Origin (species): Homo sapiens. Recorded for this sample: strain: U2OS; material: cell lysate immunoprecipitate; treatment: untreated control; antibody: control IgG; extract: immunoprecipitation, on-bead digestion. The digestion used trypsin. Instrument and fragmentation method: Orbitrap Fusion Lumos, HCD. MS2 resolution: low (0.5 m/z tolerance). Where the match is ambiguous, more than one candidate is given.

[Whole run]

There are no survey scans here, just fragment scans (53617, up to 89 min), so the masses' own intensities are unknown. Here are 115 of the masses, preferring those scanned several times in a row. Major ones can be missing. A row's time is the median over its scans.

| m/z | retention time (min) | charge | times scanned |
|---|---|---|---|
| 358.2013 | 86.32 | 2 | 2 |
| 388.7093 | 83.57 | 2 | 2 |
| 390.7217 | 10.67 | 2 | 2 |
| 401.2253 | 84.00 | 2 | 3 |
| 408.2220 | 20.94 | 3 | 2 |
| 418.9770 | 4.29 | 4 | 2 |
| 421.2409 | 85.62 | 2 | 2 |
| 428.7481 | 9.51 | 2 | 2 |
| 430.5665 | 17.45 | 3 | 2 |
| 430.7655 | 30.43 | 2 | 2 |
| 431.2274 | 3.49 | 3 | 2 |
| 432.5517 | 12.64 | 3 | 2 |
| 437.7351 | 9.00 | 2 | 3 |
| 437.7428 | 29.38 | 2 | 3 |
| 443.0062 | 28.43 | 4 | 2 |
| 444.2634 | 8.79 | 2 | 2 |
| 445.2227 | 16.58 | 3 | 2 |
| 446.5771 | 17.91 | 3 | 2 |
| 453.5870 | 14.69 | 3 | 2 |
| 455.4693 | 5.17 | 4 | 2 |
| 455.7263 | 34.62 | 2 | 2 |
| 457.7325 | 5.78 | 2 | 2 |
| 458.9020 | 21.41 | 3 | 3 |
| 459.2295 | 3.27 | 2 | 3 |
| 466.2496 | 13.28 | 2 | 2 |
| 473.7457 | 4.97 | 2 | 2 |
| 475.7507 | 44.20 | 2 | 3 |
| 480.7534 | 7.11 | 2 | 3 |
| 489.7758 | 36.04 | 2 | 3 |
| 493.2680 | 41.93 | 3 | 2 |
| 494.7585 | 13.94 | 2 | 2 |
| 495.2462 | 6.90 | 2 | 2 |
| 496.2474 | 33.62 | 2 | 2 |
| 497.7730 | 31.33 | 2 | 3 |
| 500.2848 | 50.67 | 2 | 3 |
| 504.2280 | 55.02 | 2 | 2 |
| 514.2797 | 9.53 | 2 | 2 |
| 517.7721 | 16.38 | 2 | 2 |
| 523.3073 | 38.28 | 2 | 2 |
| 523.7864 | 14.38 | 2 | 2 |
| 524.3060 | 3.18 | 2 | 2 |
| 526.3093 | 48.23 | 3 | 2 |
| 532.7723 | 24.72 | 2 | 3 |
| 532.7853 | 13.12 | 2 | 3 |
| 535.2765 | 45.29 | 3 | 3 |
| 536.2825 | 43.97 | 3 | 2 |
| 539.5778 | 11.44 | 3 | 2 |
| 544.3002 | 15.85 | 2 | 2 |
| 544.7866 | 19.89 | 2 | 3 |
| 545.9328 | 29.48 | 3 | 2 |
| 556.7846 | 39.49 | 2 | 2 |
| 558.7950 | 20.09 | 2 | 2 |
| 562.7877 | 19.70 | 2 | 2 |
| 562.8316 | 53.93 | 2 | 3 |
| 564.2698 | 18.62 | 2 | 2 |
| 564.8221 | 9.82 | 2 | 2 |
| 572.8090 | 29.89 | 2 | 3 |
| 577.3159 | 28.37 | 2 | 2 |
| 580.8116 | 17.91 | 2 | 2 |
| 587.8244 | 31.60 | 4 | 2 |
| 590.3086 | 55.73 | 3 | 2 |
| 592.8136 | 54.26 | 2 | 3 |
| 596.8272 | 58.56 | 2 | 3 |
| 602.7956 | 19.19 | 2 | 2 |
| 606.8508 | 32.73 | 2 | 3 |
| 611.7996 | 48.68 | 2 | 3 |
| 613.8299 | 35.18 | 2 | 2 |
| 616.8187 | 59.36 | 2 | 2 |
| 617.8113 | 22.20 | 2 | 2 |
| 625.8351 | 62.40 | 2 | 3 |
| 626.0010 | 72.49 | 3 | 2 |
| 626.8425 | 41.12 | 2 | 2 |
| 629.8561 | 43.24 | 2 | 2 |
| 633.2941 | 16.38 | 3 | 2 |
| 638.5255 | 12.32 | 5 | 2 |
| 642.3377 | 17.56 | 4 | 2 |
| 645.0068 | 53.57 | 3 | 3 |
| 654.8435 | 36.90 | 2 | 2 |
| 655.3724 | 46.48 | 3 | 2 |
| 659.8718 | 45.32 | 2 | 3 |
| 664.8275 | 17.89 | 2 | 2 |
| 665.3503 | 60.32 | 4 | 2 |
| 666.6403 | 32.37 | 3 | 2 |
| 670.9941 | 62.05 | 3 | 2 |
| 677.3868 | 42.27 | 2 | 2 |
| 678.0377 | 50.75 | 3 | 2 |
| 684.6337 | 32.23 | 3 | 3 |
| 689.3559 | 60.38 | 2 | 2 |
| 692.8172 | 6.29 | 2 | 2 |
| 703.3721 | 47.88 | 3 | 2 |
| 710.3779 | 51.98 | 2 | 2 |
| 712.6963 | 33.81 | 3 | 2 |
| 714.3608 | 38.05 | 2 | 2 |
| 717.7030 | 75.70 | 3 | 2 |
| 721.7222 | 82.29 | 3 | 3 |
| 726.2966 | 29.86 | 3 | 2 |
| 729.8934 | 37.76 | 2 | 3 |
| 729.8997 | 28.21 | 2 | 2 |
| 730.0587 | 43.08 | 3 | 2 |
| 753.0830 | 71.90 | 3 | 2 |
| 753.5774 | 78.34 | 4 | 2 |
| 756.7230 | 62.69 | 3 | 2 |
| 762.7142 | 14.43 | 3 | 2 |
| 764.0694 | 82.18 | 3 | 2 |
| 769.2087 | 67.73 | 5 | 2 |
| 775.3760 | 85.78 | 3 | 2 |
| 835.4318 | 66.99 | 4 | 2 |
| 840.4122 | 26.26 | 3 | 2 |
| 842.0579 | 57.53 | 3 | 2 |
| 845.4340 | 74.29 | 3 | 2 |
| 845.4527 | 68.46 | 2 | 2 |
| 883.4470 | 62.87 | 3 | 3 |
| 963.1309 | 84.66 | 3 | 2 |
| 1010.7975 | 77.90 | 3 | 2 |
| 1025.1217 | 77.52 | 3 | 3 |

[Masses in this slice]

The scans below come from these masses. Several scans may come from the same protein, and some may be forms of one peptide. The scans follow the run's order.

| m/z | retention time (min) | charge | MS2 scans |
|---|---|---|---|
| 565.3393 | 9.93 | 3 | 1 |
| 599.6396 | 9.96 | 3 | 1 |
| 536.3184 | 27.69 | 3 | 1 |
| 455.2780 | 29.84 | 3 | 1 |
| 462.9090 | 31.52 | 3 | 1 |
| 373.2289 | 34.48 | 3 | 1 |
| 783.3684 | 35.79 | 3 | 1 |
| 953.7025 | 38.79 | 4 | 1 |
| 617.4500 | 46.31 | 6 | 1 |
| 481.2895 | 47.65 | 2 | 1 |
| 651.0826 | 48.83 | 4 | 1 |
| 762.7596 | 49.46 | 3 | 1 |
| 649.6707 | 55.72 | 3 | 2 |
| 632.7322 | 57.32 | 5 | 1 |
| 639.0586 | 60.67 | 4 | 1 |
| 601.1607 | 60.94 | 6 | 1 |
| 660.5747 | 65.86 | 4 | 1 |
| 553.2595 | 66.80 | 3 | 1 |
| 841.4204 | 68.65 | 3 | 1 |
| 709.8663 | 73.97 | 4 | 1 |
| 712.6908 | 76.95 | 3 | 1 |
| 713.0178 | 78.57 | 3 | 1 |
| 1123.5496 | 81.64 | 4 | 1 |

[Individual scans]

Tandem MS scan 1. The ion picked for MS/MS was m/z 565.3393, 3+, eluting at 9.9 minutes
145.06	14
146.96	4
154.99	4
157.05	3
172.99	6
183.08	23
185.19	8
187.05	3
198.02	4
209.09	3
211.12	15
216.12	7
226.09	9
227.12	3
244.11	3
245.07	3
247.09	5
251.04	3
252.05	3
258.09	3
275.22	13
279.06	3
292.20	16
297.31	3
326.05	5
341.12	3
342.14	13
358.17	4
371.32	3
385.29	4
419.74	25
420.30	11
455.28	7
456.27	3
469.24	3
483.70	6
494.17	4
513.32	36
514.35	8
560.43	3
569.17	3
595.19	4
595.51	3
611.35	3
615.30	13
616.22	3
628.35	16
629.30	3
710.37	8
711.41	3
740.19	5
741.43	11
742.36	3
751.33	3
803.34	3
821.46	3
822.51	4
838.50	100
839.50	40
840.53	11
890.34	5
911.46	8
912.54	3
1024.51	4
Suggested sequence: SKPLMLIAPKPQDKK
Confidence: 99%
Runners-up: nothing close
Protein: Activity-dependent neuroprotector homeobox protein (ADNP, Q9H2P0)
Peak annotations:
* 157.05 = b3^2
* 216.12 = b2
* 275.22 = y2
* 615.30 = y5
* 616.22 = y5+i
* 710.37 = b13^2
* 822.51 = y7-H2O
* 911.46 = y8
* 912.54 = y8+i
* 1024.51 = y9

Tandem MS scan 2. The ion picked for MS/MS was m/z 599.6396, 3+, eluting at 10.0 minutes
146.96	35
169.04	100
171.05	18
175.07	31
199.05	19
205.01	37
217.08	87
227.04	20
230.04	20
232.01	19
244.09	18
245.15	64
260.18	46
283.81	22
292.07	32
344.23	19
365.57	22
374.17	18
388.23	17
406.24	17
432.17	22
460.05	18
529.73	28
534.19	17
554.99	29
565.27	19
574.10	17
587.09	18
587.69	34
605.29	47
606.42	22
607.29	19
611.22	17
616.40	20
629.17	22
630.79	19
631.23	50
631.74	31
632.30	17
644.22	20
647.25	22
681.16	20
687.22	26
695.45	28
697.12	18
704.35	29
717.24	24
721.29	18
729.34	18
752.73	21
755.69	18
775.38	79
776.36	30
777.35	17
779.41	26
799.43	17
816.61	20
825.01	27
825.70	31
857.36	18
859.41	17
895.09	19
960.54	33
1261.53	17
Suggested sequence: LMYKGEDGKAVAC[+57.0215]NIK
Confidence: 99%
Runners-up: nothing close
Protein: A-kinase anchor protein 17A (AKAP17A, Q02040)
Peak annotations:
* 146.96 = y1
* 217.08 = a2
* 227.04 = b2-H2O
* 245.15 = b2
* 260.18 = y2
* 374.17 = y3
* 388.23 = y7^2
* 534.19 = y4
* 565.27 = a5
* 605.29 = y5
* 606.42 = y5+i
* 631.23 = y12^2
* 695.45 = y13^2
* 704.35 = y6
* 775.38 = y7
* 776.36 = y7+i
* 825.70 = b15^2
* 960.54 = y9
* 1261.53 = y12

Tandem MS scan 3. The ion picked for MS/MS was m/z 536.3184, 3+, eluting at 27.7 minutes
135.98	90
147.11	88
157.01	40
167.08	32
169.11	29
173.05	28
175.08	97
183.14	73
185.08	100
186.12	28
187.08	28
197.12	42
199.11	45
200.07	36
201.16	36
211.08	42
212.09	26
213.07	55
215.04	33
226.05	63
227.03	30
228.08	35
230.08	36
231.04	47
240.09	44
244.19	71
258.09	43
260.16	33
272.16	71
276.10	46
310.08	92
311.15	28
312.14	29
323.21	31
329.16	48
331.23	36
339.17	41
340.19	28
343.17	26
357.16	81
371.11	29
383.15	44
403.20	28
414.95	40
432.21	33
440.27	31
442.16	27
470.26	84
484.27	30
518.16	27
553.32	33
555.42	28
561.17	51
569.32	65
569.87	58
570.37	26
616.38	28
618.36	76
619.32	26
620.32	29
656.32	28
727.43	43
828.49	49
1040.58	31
Suggested sequence: DKIIPPDPITKIEK
Confidence: 99%
Runners-up: nothing close
Protein: Mediator of RNA polymerase II transcription subunit 14 (MED14, O60244)
Peak annotations:
* 147.11 = y1
* 226.05 = b2-H2O
* 244.19 = b2
* 276.10 = y2
* 329.16 = a3
* 339.17 = b3-H2O
* 357.16 = b3
* 371.11 = y3-H2O
* 414.95 = y7^2
* 470.26 = b4
* 569.32 = y10^2
* 618.36 = y5
* 619.32 = y5+i
* 828.49 = y7
* 1040.58 = y9

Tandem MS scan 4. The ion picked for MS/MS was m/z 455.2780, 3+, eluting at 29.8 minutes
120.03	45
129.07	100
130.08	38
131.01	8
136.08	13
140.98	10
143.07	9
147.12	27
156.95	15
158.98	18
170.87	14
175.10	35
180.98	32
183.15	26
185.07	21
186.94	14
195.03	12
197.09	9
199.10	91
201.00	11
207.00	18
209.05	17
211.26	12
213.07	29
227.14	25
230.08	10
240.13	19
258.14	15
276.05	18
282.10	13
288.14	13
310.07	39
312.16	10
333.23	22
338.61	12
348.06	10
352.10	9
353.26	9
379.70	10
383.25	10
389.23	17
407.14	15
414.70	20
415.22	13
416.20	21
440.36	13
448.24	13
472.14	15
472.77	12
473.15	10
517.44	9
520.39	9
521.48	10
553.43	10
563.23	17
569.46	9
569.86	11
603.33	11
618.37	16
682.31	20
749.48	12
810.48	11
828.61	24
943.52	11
Relative to scan 3, this peptide measures about 243.12 Da lighter. Recurring here: scan 3's y1, y2, y5, y7, y7^2 and y10^2. Moved by the same mass: that scan's b4 to 227.14 (b2 here).
Suggested sequence: IIPPDPITKIEK
Confidence: 99%
Runners-up: nothing close
Protein: Mediator of RNA polymerase II transcription subunit 14 (MED14, O60244)
Peak annotations:
* 129.07 = y1-H2O
* 147.12 = y1
* 199.10 = a2
* 227.14 = b2
* 258.14 = y2-H2O
* 276.05 = y2
* 389.23 = y3
* 414.70 = y7^2
* 472.77 = y8^2
* 517.44 = y4
* 569.46 = y10^2
* 618.37 = y5
* 828.61 = y7
* 943.52 = y8

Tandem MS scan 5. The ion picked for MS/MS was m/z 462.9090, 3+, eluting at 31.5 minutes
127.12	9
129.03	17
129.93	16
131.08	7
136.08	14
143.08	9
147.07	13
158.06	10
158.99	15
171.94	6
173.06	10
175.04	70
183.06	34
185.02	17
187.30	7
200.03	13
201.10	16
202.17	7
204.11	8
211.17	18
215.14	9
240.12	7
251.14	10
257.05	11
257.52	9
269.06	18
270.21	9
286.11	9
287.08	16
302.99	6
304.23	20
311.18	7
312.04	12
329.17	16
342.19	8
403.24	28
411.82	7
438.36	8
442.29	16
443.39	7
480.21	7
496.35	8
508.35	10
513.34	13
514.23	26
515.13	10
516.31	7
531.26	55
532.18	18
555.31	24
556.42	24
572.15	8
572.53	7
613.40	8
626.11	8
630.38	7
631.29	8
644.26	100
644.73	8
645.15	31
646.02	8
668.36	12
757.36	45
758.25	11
Suggested sequence: ERWGDLVQVER
Confidence: 99%
Runners-up: nothing close
Protein: Mediator of RNA polymerase II transcription subunit 14 (MED14, O60244)
Peak annotations:
* 158.06 = y1-NH3
* 158.99 = immonium W
* 175.04 = y1
* 286.11 = b2
* 287.08 = y2-NH3
* 304.23 = y2
* 403.24 = y3
* 514.23 = y4-NH3
* 515.13 = y4-NH3+i
* 531.26 = y4
* 532.18 = y4+i
* 630.38 = y5
* 644.26 = b5
* 757.36 = b6
* 758.25 = b6+i

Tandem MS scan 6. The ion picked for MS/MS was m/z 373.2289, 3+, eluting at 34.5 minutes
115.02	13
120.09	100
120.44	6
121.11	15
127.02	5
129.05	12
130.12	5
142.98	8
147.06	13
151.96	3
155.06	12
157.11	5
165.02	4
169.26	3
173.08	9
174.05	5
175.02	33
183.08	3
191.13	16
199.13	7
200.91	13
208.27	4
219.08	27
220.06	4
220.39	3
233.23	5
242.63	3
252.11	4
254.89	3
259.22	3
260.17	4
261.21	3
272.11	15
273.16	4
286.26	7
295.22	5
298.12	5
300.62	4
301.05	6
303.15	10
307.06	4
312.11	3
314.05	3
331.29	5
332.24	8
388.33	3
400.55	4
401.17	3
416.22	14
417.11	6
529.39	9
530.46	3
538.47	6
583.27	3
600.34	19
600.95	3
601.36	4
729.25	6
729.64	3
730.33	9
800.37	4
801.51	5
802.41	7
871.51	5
Suggested sequence: VFAAEALLKR
Confidence: 99%
Runners-up: nothing close
Protein: Chromobox protein homolog 8 (CBX8, Q9HC52)
Peak annotations:
* 120.09 = immonium F
* 175.02 = y1
* 200.91 = y5^3
* 219.08 = a2
* 300.62 = y5^2
* 303.15 = y2
* 416.22 = y3
* 529.39 = y4
* 530.46 = y4+i
* 600.34 = y5
* 800.37 = y7
* 871.51 = y8

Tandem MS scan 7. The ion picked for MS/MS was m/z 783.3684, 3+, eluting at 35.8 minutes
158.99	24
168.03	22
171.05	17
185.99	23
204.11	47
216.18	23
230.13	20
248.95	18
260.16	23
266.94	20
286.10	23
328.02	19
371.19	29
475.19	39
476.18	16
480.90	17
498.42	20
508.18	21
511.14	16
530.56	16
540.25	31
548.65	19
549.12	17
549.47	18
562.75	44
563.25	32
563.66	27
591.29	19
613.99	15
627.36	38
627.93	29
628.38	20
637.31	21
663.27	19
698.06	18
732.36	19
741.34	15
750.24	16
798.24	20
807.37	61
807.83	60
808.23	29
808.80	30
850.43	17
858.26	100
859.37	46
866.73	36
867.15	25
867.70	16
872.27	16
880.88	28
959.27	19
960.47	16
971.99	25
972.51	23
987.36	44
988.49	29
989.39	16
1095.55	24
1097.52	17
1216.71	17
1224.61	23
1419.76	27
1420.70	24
Suggested sequence: GRNQTWDEHEASSDFISQLK
Confidence: 99%
Runners-up: nothing close
Protein: Trinucleotide repeat-containing gene 18 protein (TNRC18, O15417)
Peak annotations:
* 158.99 = immonium W
* 185.99 = a2
* 260.16 = y2
* 328.02 = b3
* 371.19 = y3-NH3
* 475.19 = y4
* 476.18 = y4+i
* 548.65 = y10^2
* 562.75 = b9^2
* 627.36 = b10^2
* 663.27 = b11^2
* 750.24 = b13^2
* 798.24 = b14-H2O^2
* 807.37 = b14^2
* 850.43 = y7
* 858.26 = b7
* 859.37 = b7+i
* 880.88 = b15^2
* 971.99 = b17-H2O^2
* 987.36 = b8
* 988.49 = b8+i
* 1095.55 = y10
* 1224.61 = y11

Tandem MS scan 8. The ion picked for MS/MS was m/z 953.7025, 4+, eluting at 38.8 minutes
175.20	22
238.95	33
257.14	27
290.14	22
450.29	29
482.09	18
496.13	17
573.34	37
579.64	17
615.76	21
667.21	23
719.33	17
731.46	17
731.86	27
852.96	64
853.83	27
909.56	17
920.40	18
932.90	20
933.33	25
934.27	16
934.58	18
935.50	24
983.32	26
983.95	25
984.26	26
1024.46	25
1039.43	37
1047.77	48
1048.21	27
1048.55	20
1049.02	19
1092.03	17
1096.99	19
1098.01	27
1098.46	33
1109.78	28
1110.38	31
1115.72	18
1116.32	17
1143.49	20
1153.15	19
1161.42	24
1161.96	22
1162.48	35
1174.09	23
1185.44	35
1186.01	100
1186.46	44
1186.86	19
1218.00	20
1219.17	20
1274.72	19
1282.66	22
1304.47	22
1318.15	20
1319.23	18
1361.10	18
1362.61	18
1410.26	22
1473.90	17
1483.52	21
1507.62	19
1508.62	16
Suggested sequence: QQPLGWSNHQAELEVQTC[+57.0215]PEPQRGAGLPEPGEDR at M+1
Confidence: 98%
Runners-up: nothing close
Protein: Coiled-coil domain-containing protein 9B (CCDC9B, Q6ZUT6)
Peak annotations:
* 175.20 = y1
* 238.95 = y4^2
* 257.14 = b2
* 290.14 = y2
* 450.29 = b4-NH3
* 573.34 = y5
* 731.86 = y20^3
* 852.96 = y16^2
* 933.33 = y17^2
* 983.32 = y18^2
* 1047.77 = y19^2
* 1096.99 = y20^2 or y29^3
* 1115.72 = y30^3
* 1161.42 = y21^2
* 1186.01 = y32^3
* 1218.00 = y22^2
* 1282.66 = y23^2
* 1318.15 = y24^2
* 1507.62 = y27^2

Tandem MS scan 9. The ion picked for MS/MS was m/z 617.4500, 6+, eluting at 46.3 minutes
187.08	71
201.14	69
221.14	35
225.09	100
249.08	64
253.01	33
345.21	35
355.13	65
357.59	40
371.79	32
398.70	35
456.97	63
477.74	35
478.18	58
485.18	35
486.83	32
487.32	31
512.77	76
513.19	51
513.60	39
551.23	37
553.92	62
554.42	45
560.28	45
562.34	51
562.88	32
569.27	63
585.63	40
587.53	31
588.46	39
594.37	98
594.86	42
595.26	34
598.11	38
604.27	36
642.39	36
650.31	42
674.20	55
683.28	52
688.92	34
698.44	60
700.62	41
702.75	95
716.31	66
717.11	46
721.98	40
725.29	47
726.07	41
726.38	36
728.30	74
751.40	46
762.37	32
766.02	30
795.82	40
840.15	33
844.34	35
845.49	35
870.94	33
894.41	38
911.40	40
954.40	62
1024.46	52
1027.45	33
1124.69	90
Suggested sequence: SHNKQFDNYGEEFTMHDTIGC[+57.0215]YLDIDKGHVK at M+1
Confidence: 90%
Runners-up: nothing close
Protein: ATP-dependent RNA helicase DDX1 (DDX1, Q92499)
Peak annotations:
* 225.09 = b2
* 371.79 = b6^2
* 683.28 = y6
* 911.40 = y8
* 1024.46 = y9

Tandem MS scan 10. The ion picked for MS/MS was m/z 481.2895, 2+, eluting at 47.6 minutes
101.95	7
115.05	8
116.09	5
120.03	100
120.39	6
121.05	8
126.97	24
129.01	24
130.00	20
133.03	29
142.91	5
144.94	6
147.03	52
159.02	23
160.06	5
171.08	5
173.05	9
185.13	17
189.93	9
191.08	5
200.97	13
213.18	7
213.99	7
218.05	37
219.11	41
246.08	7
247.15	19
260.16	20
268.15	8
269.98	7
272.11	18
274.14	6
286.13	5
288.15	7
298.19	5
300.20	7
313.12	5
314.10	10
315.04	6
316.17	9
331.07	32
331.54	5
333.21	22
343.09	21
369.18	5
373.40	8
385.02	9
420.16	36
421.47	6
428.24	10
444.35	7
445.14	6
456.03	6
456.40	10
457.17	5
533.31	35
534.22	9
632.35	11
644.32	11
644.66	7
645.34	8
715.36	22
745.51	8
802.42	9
Compared with scan 6, this peptide measures about 156.10 Da lighter. Moved by the same mass: that scan's y2 to 147.03 (y1 here), y3 to 260.16 (y2 here), y5 to 444.35 (y4 here), y7 to 644.32 (y6 here), y8 to 715.36 (y7 here).
Suggested sequence: VFAAEALLK
Confidence: 98%
Runners-up: nothing close
Protein: Chromobox protein homolog 8 (CBX8, Q9HC52)
Peak annotations:
* 120.03 = immonium F
* 129.01 = y1-H2O
* 147.03 = y1
* 219.11 = a2
* 247.15 = b2
* 260.16 = y2
* 300.20 = b3-H2O
* 444.35 = y4
* 644.32 = y6
* 715.36 = y7

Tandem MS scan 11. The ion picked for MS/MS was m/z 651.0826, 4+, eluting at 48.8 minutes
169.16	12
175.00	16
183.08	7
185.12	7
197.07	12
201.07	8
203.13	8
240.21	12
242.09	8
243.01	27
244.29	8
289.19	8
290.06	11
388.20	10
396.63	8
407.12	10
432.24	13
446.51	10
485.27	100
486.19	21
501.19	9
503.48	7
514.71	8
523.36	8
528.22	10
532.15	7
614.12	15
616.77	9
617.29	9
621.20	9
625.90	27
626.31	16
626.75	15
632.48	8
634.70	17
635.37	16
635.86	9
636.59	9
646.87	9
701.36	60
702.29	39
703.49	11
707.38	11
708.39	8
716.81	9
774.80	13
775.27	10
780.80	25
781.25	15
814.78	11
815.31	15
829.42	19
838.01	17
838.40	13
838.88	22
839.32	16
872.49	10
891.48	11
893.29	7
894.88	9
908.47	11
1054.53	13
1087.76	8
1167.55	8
Suggested sequence: EQGPSRHVYLTYENLLSEPVGGR
Confidence: 99%
Runners-up: nothing close
Protein: Mediator of RNA polymerase II transcription subunit 14 (MED14, O60244)
Peak annotations:
* 175.00 = y1
* 289.19 = y3
* 388.20 = y4
* 396.63 = b7^2
* 446.51 = b8^2
* 485.27 = y5
* 486.19 = y5+i
* 625.90 = b11-H2O^2
* 634.70 = b11^2 or b16^3
* 646.87 = parent-H2O^4
* 701.36 = y7
* 707.38 = b12-H2O^2
* 716.81 = b12^2
* 780.80 = b13^2
* 838.01 = b14^2
* 891.48 = b8
* 894.88 = b15^2
* 1054.53 = b9
* 1167.55 = b10

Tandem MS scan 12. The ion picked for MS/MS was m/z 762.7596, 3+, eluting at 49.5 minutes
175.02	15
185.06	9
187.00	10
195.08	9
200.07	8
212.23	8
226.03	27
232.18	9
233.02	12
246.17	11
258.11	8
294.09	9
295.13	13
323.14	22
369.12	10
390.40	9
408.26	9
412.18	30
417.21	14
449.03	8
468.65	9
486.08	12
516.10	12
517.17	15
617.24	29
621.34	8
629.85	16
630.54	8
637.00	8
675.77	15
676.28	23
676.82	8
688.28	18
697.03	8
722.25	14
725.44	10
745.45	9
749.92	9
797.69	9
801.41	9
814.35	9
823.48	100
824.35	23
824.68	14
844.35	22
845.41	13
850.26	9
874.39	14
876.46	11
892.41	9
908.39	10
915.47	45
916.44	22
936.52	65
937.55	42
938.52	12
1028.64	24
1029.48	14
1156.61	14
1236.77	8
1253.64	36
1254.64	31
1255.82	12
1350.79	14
Suggested sequence: HRLVTTDLPPQLANLTVANGR
Confidence: 99%
Runners-up: nothing close
Protein: Mediator of RNA polymerase II transcription subunit 14 (MED14, O60244)
Peak annotations:
* 175.02 = y1
* 232.18 = y2
* 294.09 = b2
* 412.18 = b7^2
* 417.21 = y4
* 468.65 = b8^2
* 516.10 = y5
* 517.17 = b9^2
* 617.24 = y6
* 629.85 = b11^2
* 676.28 = y13^2
* 722.25 = b13^2
* 823.48 = b7
* 824.35 = b7+i
* 844.35 = y8
* 845.41 = y8+i
* 915.47 = y9
* 916.44 = y9+i
* 936.52 = b8
* 937.55 = b8+i
* 1028.64 = y10
* 1029.48 = y10+i
* 1156.61 = y11
* 1236.77 = y12-NH3
* 1253.64 = y12
* 1254.64 = y12+i
* 1350.79 = y13

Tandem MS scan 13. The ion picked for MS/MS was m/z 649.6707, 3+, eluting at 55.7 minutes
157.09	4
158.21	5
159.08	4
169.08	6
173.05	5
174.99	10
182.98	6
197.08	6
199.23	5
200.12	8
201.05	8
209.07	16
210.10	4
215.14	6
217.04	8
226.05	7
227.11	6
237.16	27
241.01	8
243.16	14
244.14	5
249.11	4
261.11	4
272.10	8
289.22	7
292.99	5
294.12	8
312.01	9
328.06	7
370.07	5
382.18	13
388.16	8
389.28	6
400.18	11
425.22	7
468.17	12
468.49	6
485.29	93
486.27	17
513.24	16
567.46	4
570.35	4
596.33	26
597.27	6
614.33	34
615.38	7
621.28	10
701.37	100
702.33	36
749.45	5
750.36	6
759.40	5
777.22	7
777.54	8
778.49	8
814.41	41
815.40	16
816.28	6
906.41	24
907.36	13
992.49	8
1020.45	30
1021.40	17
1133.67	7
Against scan 11, the neutral mass is about 654.31 Da lighter. Shared peaks include scan 11's y1, y3, y4, y5 and y7. Moved by the same mass, divided by the ion's charge: scan 11's b8 to 237.16 (b2 here), b9 to 400.18 (b3 here), b10 to 513.24 (b4 here), b15^2 to 567.46 (b9^2 here).
Suggested sequence: HVYLTYENLLSEPVGGR
Confidence: 99%
Runners-up: nothing close
Protein: Mediator of RNA polymerase II transcription subunit 14 (MED14, O60244)
Peak annotations:
* 157.09 = y1-H2O
* 174.99 = y1
* 209.07 = a2
* 215.14 = y2-NH3
* 237.16 = b2
* 243.16 = y5^2
* 272.10 = y3-NH3
* 289.22 = y3
* 382.18 = b3-H2O
* 388.16 = y4
* 400.18 = b3
* 468.17 = y5-NH3
* 485.29 = y5
* 486.27 = y5+i
* 513.24 = b4
* 567.46 = b9^2
* 596.33 = b5-H2O or y6-H2O
* 614.33 = y6 or b5
* 701.37 = y7
* 702.33 = y7+i
* 759.40 = b6-H2O
* 814.41 = y8
* 815.40 = y8+i
* 906.41 = b7
* 907.36 = b7+i
* 992.49 = a8
* 1020.45 = b8
* 1021.40 = b8+i
* 1133.67 = b9

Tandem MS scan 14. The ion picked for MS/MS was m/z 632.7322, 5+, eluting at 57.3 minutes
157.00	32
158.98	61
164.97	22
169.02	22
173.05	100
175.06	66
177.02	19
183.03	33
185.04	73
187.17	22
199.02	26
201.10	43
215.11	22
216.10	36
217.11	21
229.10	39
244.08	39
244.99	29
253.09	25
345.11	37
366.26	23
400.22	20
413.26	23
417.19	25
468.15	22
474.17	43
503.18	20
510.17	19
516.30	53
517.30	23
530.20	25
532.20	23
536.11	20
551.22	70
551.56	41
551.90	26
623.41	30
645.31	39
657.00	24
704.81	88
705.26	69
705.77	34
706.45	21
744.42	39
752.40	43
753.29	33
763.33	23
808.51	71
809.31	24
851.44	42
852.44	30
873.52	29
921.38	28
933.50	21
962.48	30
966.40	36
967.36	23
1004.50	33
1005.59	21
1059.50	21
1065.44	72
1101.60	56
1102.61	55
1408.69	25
Suggested sequence: IDENDVSKPLQIFHDPPLPASDSKLVER
Confidence: 90%
Runners-up: nothing close
Protein: Mediator of RNA polymerase II transcription subunit 14 (MED14, O60244)
Peak annotations:
* 157.00 = y1-H2O
* 175.06 = y1
* 201.10 = a2
* 229.10 = b2
* 366.26 = y6^2
* 516.30 = y4
* 517.30 = y4+i
* 551.56 = y10^2
* 933.50 = y8
* 1004.50 = y9
* 1005.59 = y9+i
* 1101.60 = y10
* 1408.69 = y13

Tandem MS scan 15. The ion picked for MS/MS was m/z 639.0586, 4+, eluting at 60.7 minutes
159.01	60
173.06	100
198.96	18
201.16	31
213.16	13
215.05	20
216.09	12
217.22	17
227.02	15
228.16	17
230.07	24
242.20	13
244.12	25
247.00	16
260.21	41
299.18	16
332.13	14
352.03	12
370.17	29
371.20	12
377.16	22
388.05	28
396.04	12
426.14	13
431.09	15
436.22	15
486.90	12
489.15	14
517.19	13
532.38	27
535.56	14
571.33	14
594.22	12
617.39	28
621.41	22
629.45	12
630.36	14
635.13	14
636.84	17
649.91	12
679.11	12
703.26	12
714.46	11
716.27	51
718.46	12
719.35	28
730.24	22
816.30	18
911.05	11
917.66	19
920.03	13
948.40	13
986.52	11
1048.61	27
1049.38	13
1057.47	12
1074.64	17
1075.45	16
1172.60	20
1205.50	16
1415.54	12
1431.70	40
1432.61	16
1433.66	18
Suggested sequence: TAGDGWFGMKAPEMTNELKNDLK
Confidence: 99%
Runners-up: nothing close
Protein: Deoxynucleotidyltransferase terminal-interacting protein 2 (DNTTIP2, Q5QJE6)
Peak annotations:
* 159.01 = immonium W
* 173.06 = b2
* 230.07 = b3
* 242.20 = y2-H2O
* 260.21 = y2
* 489.15 = y4
* 617.39 = y5
* 716.27 = y12^2
* 1074.64 = y9
* 1205.50 = y10
* 1431.70 = y12
* 1432.61 = y12+i

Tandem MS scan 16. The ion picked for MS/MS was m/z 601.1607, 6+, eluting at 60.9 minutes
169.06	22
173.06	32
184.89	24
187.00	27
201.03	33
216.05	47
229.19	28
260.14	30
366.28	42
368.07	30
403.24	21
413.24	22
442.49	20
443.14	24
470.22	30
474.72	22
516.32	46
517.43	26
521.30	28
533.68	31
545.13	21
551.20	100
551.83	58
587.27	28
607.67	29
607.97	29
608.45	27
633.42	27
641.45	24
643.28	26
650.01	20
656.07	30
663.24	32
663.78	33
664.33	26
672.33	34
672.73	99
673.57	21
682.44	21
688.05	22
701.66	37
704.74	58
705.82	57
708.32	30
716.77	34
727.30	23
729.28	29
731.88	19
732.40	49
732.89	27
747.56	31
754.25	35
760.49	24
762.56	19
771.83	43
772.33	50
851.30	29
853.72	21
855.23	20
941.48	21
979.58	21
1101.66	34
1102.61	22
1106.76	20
Suggested sequence: VTIKIDENDVSKPLQIFHDPPLPASDSKLVER at M+1
Confidence: 90%
Runners-up: nothing close
Protein: Mediator of RNA polymerase II transcription subunit 14 (MED14, O60244)
Peak annotations:
* 173.06 = a2
* 201.03 = b2
* 366.28 = y6^2
* 403.24 = y3
* 442.49 = b4
* 516.32 = y4
* 607.97 = b11^2 or y11^2
* 762.56 = y14^2
* 1101.66 = y10
* 1102.61 = y10+i

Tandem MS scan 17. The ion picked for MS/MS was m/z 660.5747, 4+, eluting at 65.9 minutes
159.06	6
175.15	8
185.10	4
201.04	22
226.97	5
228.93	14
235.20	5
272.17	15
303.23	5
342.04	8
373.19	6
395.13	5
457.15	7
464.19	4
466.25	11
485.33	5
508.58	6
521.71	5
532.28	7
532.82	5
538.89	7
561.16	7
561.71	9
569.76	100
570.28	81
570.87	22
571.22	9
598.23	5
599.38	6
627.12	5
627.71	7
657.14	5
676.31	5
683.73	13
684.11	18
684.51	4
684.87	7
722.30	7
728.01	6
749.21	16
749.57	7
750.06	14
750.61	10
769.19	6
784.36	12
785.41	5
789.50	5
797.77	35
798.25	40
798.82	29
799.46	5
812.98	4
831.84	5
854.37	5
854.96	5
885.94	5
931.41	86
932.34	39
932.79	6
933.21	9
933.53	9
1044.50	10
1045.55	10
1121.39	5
Suggested sequence: FGEIRNVDIPMLDPYREEMTGR at M+1
Confidence: 99%
Runners-up: nothing close
Protein: A-kinase anchor protein 17A (AKAP17A, Q02040)
Peak annotations:
* 175.15 = y1
* 464.19 = y4
* 466.25 = b8^2
* 569.76 = y9^2
* 570.28 = y14^3
* 684.11 = y11^2
* 722.30 = y6
* 749.21 = y12^2
* 798.25 = y13^2
* 854.37 = y14^2
* 931.41 = b8
* 932.34 = b8+i
* 1044.50 = b9

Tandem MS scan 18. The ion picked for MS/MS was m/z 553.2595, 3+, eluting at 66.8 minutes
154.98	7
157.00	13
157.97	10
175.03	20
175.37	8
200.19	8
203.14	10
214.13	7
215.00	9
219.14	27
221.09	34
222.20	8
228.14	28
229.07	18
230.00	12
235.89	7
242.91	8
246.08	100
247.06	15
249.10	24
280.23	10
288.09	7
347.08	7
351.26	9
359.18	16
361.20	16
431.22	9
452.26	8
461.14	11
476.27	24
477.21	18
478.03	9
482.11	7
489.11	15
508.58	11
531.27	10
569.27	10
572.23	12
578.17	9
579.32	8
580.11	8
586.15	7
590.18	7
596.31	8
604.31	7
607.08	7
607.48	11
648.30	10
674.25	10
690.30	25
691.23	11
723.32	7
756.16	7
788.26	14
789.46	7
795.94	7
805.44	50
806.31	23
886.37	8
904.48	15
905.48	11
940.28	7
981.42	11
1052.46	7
Suggested sequence: TFLNMFVDSNQDAR
Confidence: 99%
Runners-up: nothing close
Protein: Mediator of RNA polymerase II transcription subunit 14 (MED14, O60244)
Peak annotations:
* 175.03 = y1
* 221.09 = a2
* 228.14 = y2-H2O
* 246.08 = y2
* 249.10 = b2
* 361.20 = y3
* 476.27 = b4
* 489.11 = y4
* 590.18 = b5-NH3
* 607.48 = b5
* 690.30 = y6
* 691.23 = y6+i
* 805.44 = y7
* 806.31 = y7+i
* 886.37 = y8-H2O
* 904.48 = y8

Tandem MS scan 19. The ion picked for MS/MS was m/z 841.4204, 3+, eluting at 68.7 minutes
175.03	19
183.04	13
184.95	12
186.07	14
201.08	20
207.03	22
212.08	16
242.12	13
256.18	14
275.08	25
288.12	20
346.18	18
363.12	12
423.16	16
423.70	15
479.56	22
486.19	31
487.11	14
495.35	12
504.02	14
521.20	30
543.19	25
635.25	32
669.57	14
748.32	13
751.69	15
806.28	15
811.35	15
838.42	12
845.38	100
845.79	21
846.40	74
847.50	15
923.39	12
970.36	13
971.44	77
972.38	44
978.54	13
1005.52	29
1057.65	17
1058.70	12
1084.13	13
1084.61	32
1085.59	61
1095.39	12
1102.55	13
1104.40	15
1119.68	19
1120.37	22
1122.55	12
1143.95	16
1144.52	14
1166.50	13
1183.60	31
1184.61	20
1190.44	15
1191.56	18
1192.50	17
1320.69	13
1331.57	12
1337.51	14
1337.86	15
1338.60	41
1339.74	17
Suggested sequence: NNRTWVAELVFANC[+57.0215]PLNGTSTR at M+2
Confidence: 99%
Runners-up: nothing close
Protein: Mediator of RNA polymerase II transcription subunit 14 (MED14, O60244)
Peak annotations:
* 175.03 = y1
* 201.08 = a2
* 212.08 = b2-NH3
* 346.18 = y3-NH3
* 363.12 = y3
* 423.16 = y8^2
* 486.19 = b4
* 487.11 = b4+i
* 521.20 = y5
* 635.25 = y6
* 669.57 = y12^2
* 748.32 = y7
* 838.42 = b14^2
* 845.38 = y8
* 971.44 = b8
* 972.38 = b8+i
* 1005.52 = y9
* 1084.61 = b9
* 1183.60 = b10
* 1184.61 = b10+i
* 1190.44 = y11
* 1337.51 = y12

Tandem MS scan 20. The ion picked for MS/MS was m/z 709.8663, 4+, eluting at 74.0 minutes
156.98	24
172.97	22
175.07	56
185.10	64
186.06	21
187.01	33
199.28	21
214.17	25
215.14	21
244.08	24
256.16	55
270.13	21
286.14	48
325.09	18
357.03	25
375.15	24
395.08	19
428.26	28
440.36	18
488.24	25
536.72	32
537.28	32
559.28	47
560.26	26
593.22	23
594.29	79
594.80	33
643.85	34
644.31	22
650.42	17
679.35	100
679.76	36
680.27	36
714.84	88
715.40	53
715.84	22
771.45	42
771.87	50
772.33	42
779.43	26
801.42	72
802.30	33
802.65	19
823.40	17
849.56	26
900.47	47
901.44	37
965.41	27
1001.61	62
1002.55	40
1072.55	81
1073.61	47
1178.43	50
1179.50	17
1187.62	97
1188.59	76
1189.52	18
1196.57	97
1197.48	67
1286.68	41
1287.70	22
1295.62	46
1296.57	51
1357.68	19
Suggested sequence: AAEALHGEADSSGVLAAVDATVNKALAER
Confidence: 99%
Runners-up: nothing close
Protein: Protein disulfide-isomerase A5 (PDIA5, Q14554)
Peak annotations:
* 156.98 = y1-H2O
* 175.07 = y1
* 244.08 = a3
* 325.09 = b4-H2O
* 375.15 = y3
* 428.26 = a5
* 488.24 = y4
* 559.28 = y5
* 593.22 = b6
* 594.29 = y11^2
* 643.85 = y12^2
* 650.42 = b7
* 679.35 = y13^2
* 714.84 = y14^2
* 771.87 = y15^2
* 779.43 = b8
* 801.42 = y7
* 802.30 = y7+i
* 849.56 = y17^2
* 900.47 = y8
* 965.41 = b10
* 1001.61 = y9
* 1002.55 = y9+i
* 1072.55 = y10
* 1073.61 = y10+i
* 1187.62 = y11
* 1188.59 = y11+i
* 1196.57 = b13
* 1197.48 = b13+i
* 1286.68 = y12
* 1287.70 = y12+i
* 1295.62 = b14
* 1357.68 = y13

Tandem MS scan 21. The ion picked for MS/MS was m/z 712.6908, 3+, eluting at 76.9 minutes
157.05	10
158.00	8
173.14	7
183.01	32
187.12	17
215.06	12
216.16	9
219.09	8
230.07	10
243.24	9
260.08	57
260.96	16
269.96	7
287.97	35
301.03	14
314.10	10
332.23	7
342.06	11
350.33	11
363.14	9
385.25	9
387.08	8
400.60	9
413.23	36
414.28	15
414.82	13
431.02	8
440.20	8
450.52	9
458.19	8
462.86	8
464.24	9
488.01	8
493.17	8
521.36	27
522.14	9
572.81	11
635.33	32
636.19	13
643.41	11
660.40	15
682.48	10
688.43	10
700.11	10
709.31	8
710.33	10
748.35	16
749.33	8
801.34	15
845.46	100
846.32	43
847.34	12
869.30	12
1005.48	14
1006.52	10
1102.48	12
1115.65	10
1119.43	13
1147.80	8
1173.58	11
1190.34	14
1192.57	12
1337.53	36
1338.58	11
Suggested sequence: TWVAELVFANC[+57.0215]PLNGTSTR
Confidence: 99%
Runners-up: nothing close
Protein: Mediator of RNA polymerase II transcription subunit 14 (MED14, O60244)
Peak annotations:
* 157.05 = y1-H2O
* 173.14 = y3-H2O^2
* 260.08 = a2
* 269.96 = b2-H2O
* 287.97 = b2
* 363.14 = y3
* 387.08 = b3
* 440.20 = b4-H2O
* 458.19 = b4
* 464.24 = y4
* 521.36 = y5
* 635.33 = y6
* 636.19 = y6+i
* 660.40 = y12-H2O^2
* 748.35 = y7
* 749.33 = y7+i
* 845.46 = y8
* 846.32 = y8+i
* 1005.48 = y9
* 1006.52 = y9+i
* 1102.48 = y10-NH3
* 1119.43 = y10
* 1190.34 = y11
* 1337.53 = y12
* 1338.58 = y12+i

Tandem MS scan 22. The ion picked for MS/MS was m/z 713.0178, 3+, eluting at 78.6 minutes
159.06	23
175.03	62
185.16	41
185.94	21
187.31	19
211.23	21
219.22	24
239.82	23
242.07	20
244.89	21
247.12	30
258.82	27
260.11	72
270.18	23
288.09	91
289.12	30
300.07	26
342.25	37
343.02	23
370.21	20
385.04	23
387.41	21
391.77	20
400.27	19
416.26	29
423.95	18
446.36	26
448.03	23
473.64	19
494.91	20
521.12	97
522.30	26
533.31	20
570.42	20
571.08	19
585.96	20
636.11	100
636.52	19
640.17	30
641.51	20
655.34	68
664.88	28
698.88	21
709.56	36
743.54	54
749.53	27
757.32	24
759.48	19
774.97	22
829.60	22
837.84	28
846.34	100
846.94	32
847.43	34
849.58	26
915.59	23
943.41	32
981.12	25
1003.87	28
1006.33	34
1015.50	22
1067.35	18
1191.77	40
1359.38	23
Suggested sequence: TWVAELVFANC[+57.0215]PLN[+0.9840]GTSTR
Confidence: 95%
Runners-up: nothing close
Protein: Mediator of RNA polymerase II transcription subunit 14 (MED14, O60244)
Peak annotations:
* 159.06 = immonium W
* 175.03 = y1
* 260.11 = a2
* 288.09 = b2
* 521.12 = y5
* 522.30 = y5+i
* 636.11 = y6
* 749.53 = y7
* 837.84 = b15^2
* 846.34 = y8
* 1006.33 = y9

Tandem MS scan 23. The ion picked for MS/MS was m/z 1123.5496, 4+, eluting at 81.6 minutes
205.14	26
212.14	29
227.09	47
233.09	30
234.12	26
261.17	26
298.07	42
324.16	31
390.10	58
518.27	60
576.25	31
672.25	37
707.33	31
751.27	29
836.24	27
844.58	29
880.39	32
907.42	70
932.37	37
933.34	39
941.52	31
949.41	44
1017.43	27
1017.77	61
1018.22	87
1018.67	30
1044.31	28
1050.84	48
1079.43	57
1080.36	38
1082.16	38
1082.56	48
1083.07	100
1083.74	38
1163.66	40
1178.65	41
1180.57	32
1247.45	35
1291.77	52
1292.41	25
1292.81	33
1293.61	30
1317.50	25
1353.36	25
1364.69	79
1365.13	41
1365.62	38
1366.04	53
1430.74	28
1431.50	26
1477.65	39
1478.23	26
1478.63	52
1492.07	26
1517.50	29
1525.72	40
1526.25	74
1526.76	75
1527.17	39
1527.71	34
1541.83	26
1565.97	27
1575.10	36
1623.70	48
Suggested sequence: FLEWMQNPEAPPPPEPTWEEQQTSVLHLVGDNFRETLK at M+1
Confidence: 80%
Runners-up: FLEWMQNPEAPPPPEPTWEEQQ[+0.9840]TSVLHLVGDNFRETLK (confidence 5%); FLEWMQNPEAPPPPEPTWEEQ[+0.9840]QTSVLHLVGDNFRETLK (confidence 5%)
The extra dalton could be deamidation or an isotope peak.
Protein: Protein disulfide-isomerase A5 (PDIA5, Q14554)
Peak annotations (first sequence):
* 233.09 = a2
* 261.17 = b2
* 390.10 = b3
* 576.25 = b4
* 707.33 = b5
* 907.42 = y7
* 949.41 = b7
* 1017.77 = y26^3
* 1079.43 = y9
* 1080.36 = y9+i
* 1082.56 = y28^3
* 1178.65 = y10
* 1291.77 = y11
* 1364.69 = y23^2
* 1477.65 = y25^2
* 1526.25 = y26^2
* 1541.83 = y13

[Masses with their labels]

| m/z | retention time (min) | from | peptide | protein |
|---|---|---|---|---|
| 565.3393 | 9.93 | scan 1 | SKPLMLIAPKPQDKK | ADNP |
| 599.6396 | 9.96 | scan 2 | LMYKGEDGKAVAC[+57.0215]NIK | AKAP17A |
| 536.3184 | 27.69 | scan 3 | DKIIPPDPITKIEK | MED14 |
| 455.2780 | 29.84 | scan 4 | IIPPDPITKIEK | MED14 |
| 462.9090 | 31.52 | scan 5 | ERWGDLVQVER | MED14 |
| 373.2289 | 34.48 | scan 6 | VFAAEALLKR | CBX8 |
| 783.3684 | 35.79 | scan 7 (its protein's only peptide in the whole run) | GRNQTWDEHEASSDFISQLK | TNRC18 (rests on one peptide) |
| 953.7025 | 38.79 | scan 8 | QQPLGWSNHQAELEVQTC[+57.0215]PEPQRGAGLPEPGEDR at M+1 | CCDC9B |
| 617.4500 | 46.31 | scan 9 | SHNKQFDNYGEEFTMHDTIGC[+57.0215]YLDIDKGHVK at M+1 | DDX1 |
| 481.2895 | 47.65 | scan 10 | VFAAEALLK | CBX8 |
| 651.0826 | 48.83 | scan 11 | EQGPSRHVYLTYENLLSEPVGGR | MED14 |
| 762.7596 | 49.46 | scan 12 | HRLVTTDLPPQLANLTVANGR | MED14 |
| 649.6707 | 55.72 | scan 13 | HVYLTYENLLSEPVGGR | MED14 |
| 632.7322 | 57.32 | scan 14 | IDENDVSKPLQIFHDPPLPASDSKLVER | MED14 |
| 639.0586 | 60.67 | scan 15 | TAGDGWFGMKAPEMTNELKNDLK | DNTTIP2 |
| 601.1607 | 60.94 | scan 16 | VTIKIDENDVSKPLQIFHDPPLPASDSKLVER at M+1 | MED14 |
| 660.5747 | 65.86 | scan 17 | FGEIRNVDIPMLDPYREEMTGR at M+1 | AKAP17A |
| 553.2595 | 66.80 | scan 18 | TFLNMFVDSNQDAR | MED14 |
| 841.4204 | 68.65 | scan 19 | NNRTWVAELVFANC[+57.0215]PLNGTSTR at M+2 | MED14 |
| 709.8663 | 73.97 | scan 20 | AAEALHGEADSSGVLAAVDATVNKALAER | PDIA5 |
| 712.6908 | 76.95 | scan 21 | TWVAELVFANC[+57.0215]PLNGTSTR | MED14 |
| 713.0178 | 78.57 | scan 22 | TWVAELVFANC[+57.0215]PLN[+0.9840]GTSTR | MED14 |
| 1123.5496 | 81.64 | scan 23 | FLEWMQNPEAPPPPEPTWEEQQTSVLHLVGDNFRETLK at M+1 (uncertain) | PDIA5 |

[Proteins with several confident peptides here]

- Scans 2 and 17: 2 peptides of A-kinase anchor protein 17A (AKAP17A, Q02040). These scans cover residues 181-202 and 239-254 of its 695 residues.
- Scans 3, 4, 5, 11, 12, 13, 14, 16, 18, 19, 21 and 22: 11 peptides of Mediator of RNA polymerase II transcription subunit 14 (MED14, O60244). These scans cover residues 175-188, 201-221, 318-328, 357-388, 716-760 and 961-974 of its 1454 residues.
- Scans 6 and 10: 2 peptides of Chromobox protein homolog 8 (CBX8, Q9HC52). These scans cover residues 10-19 of its 389 residues.
- Scans 20 and 23: 2 peptides of Protein disulfide-isomerase A5 (PDIA5, Q14554). These scans cover residues 318-346 and 375-412 of its 519 residues.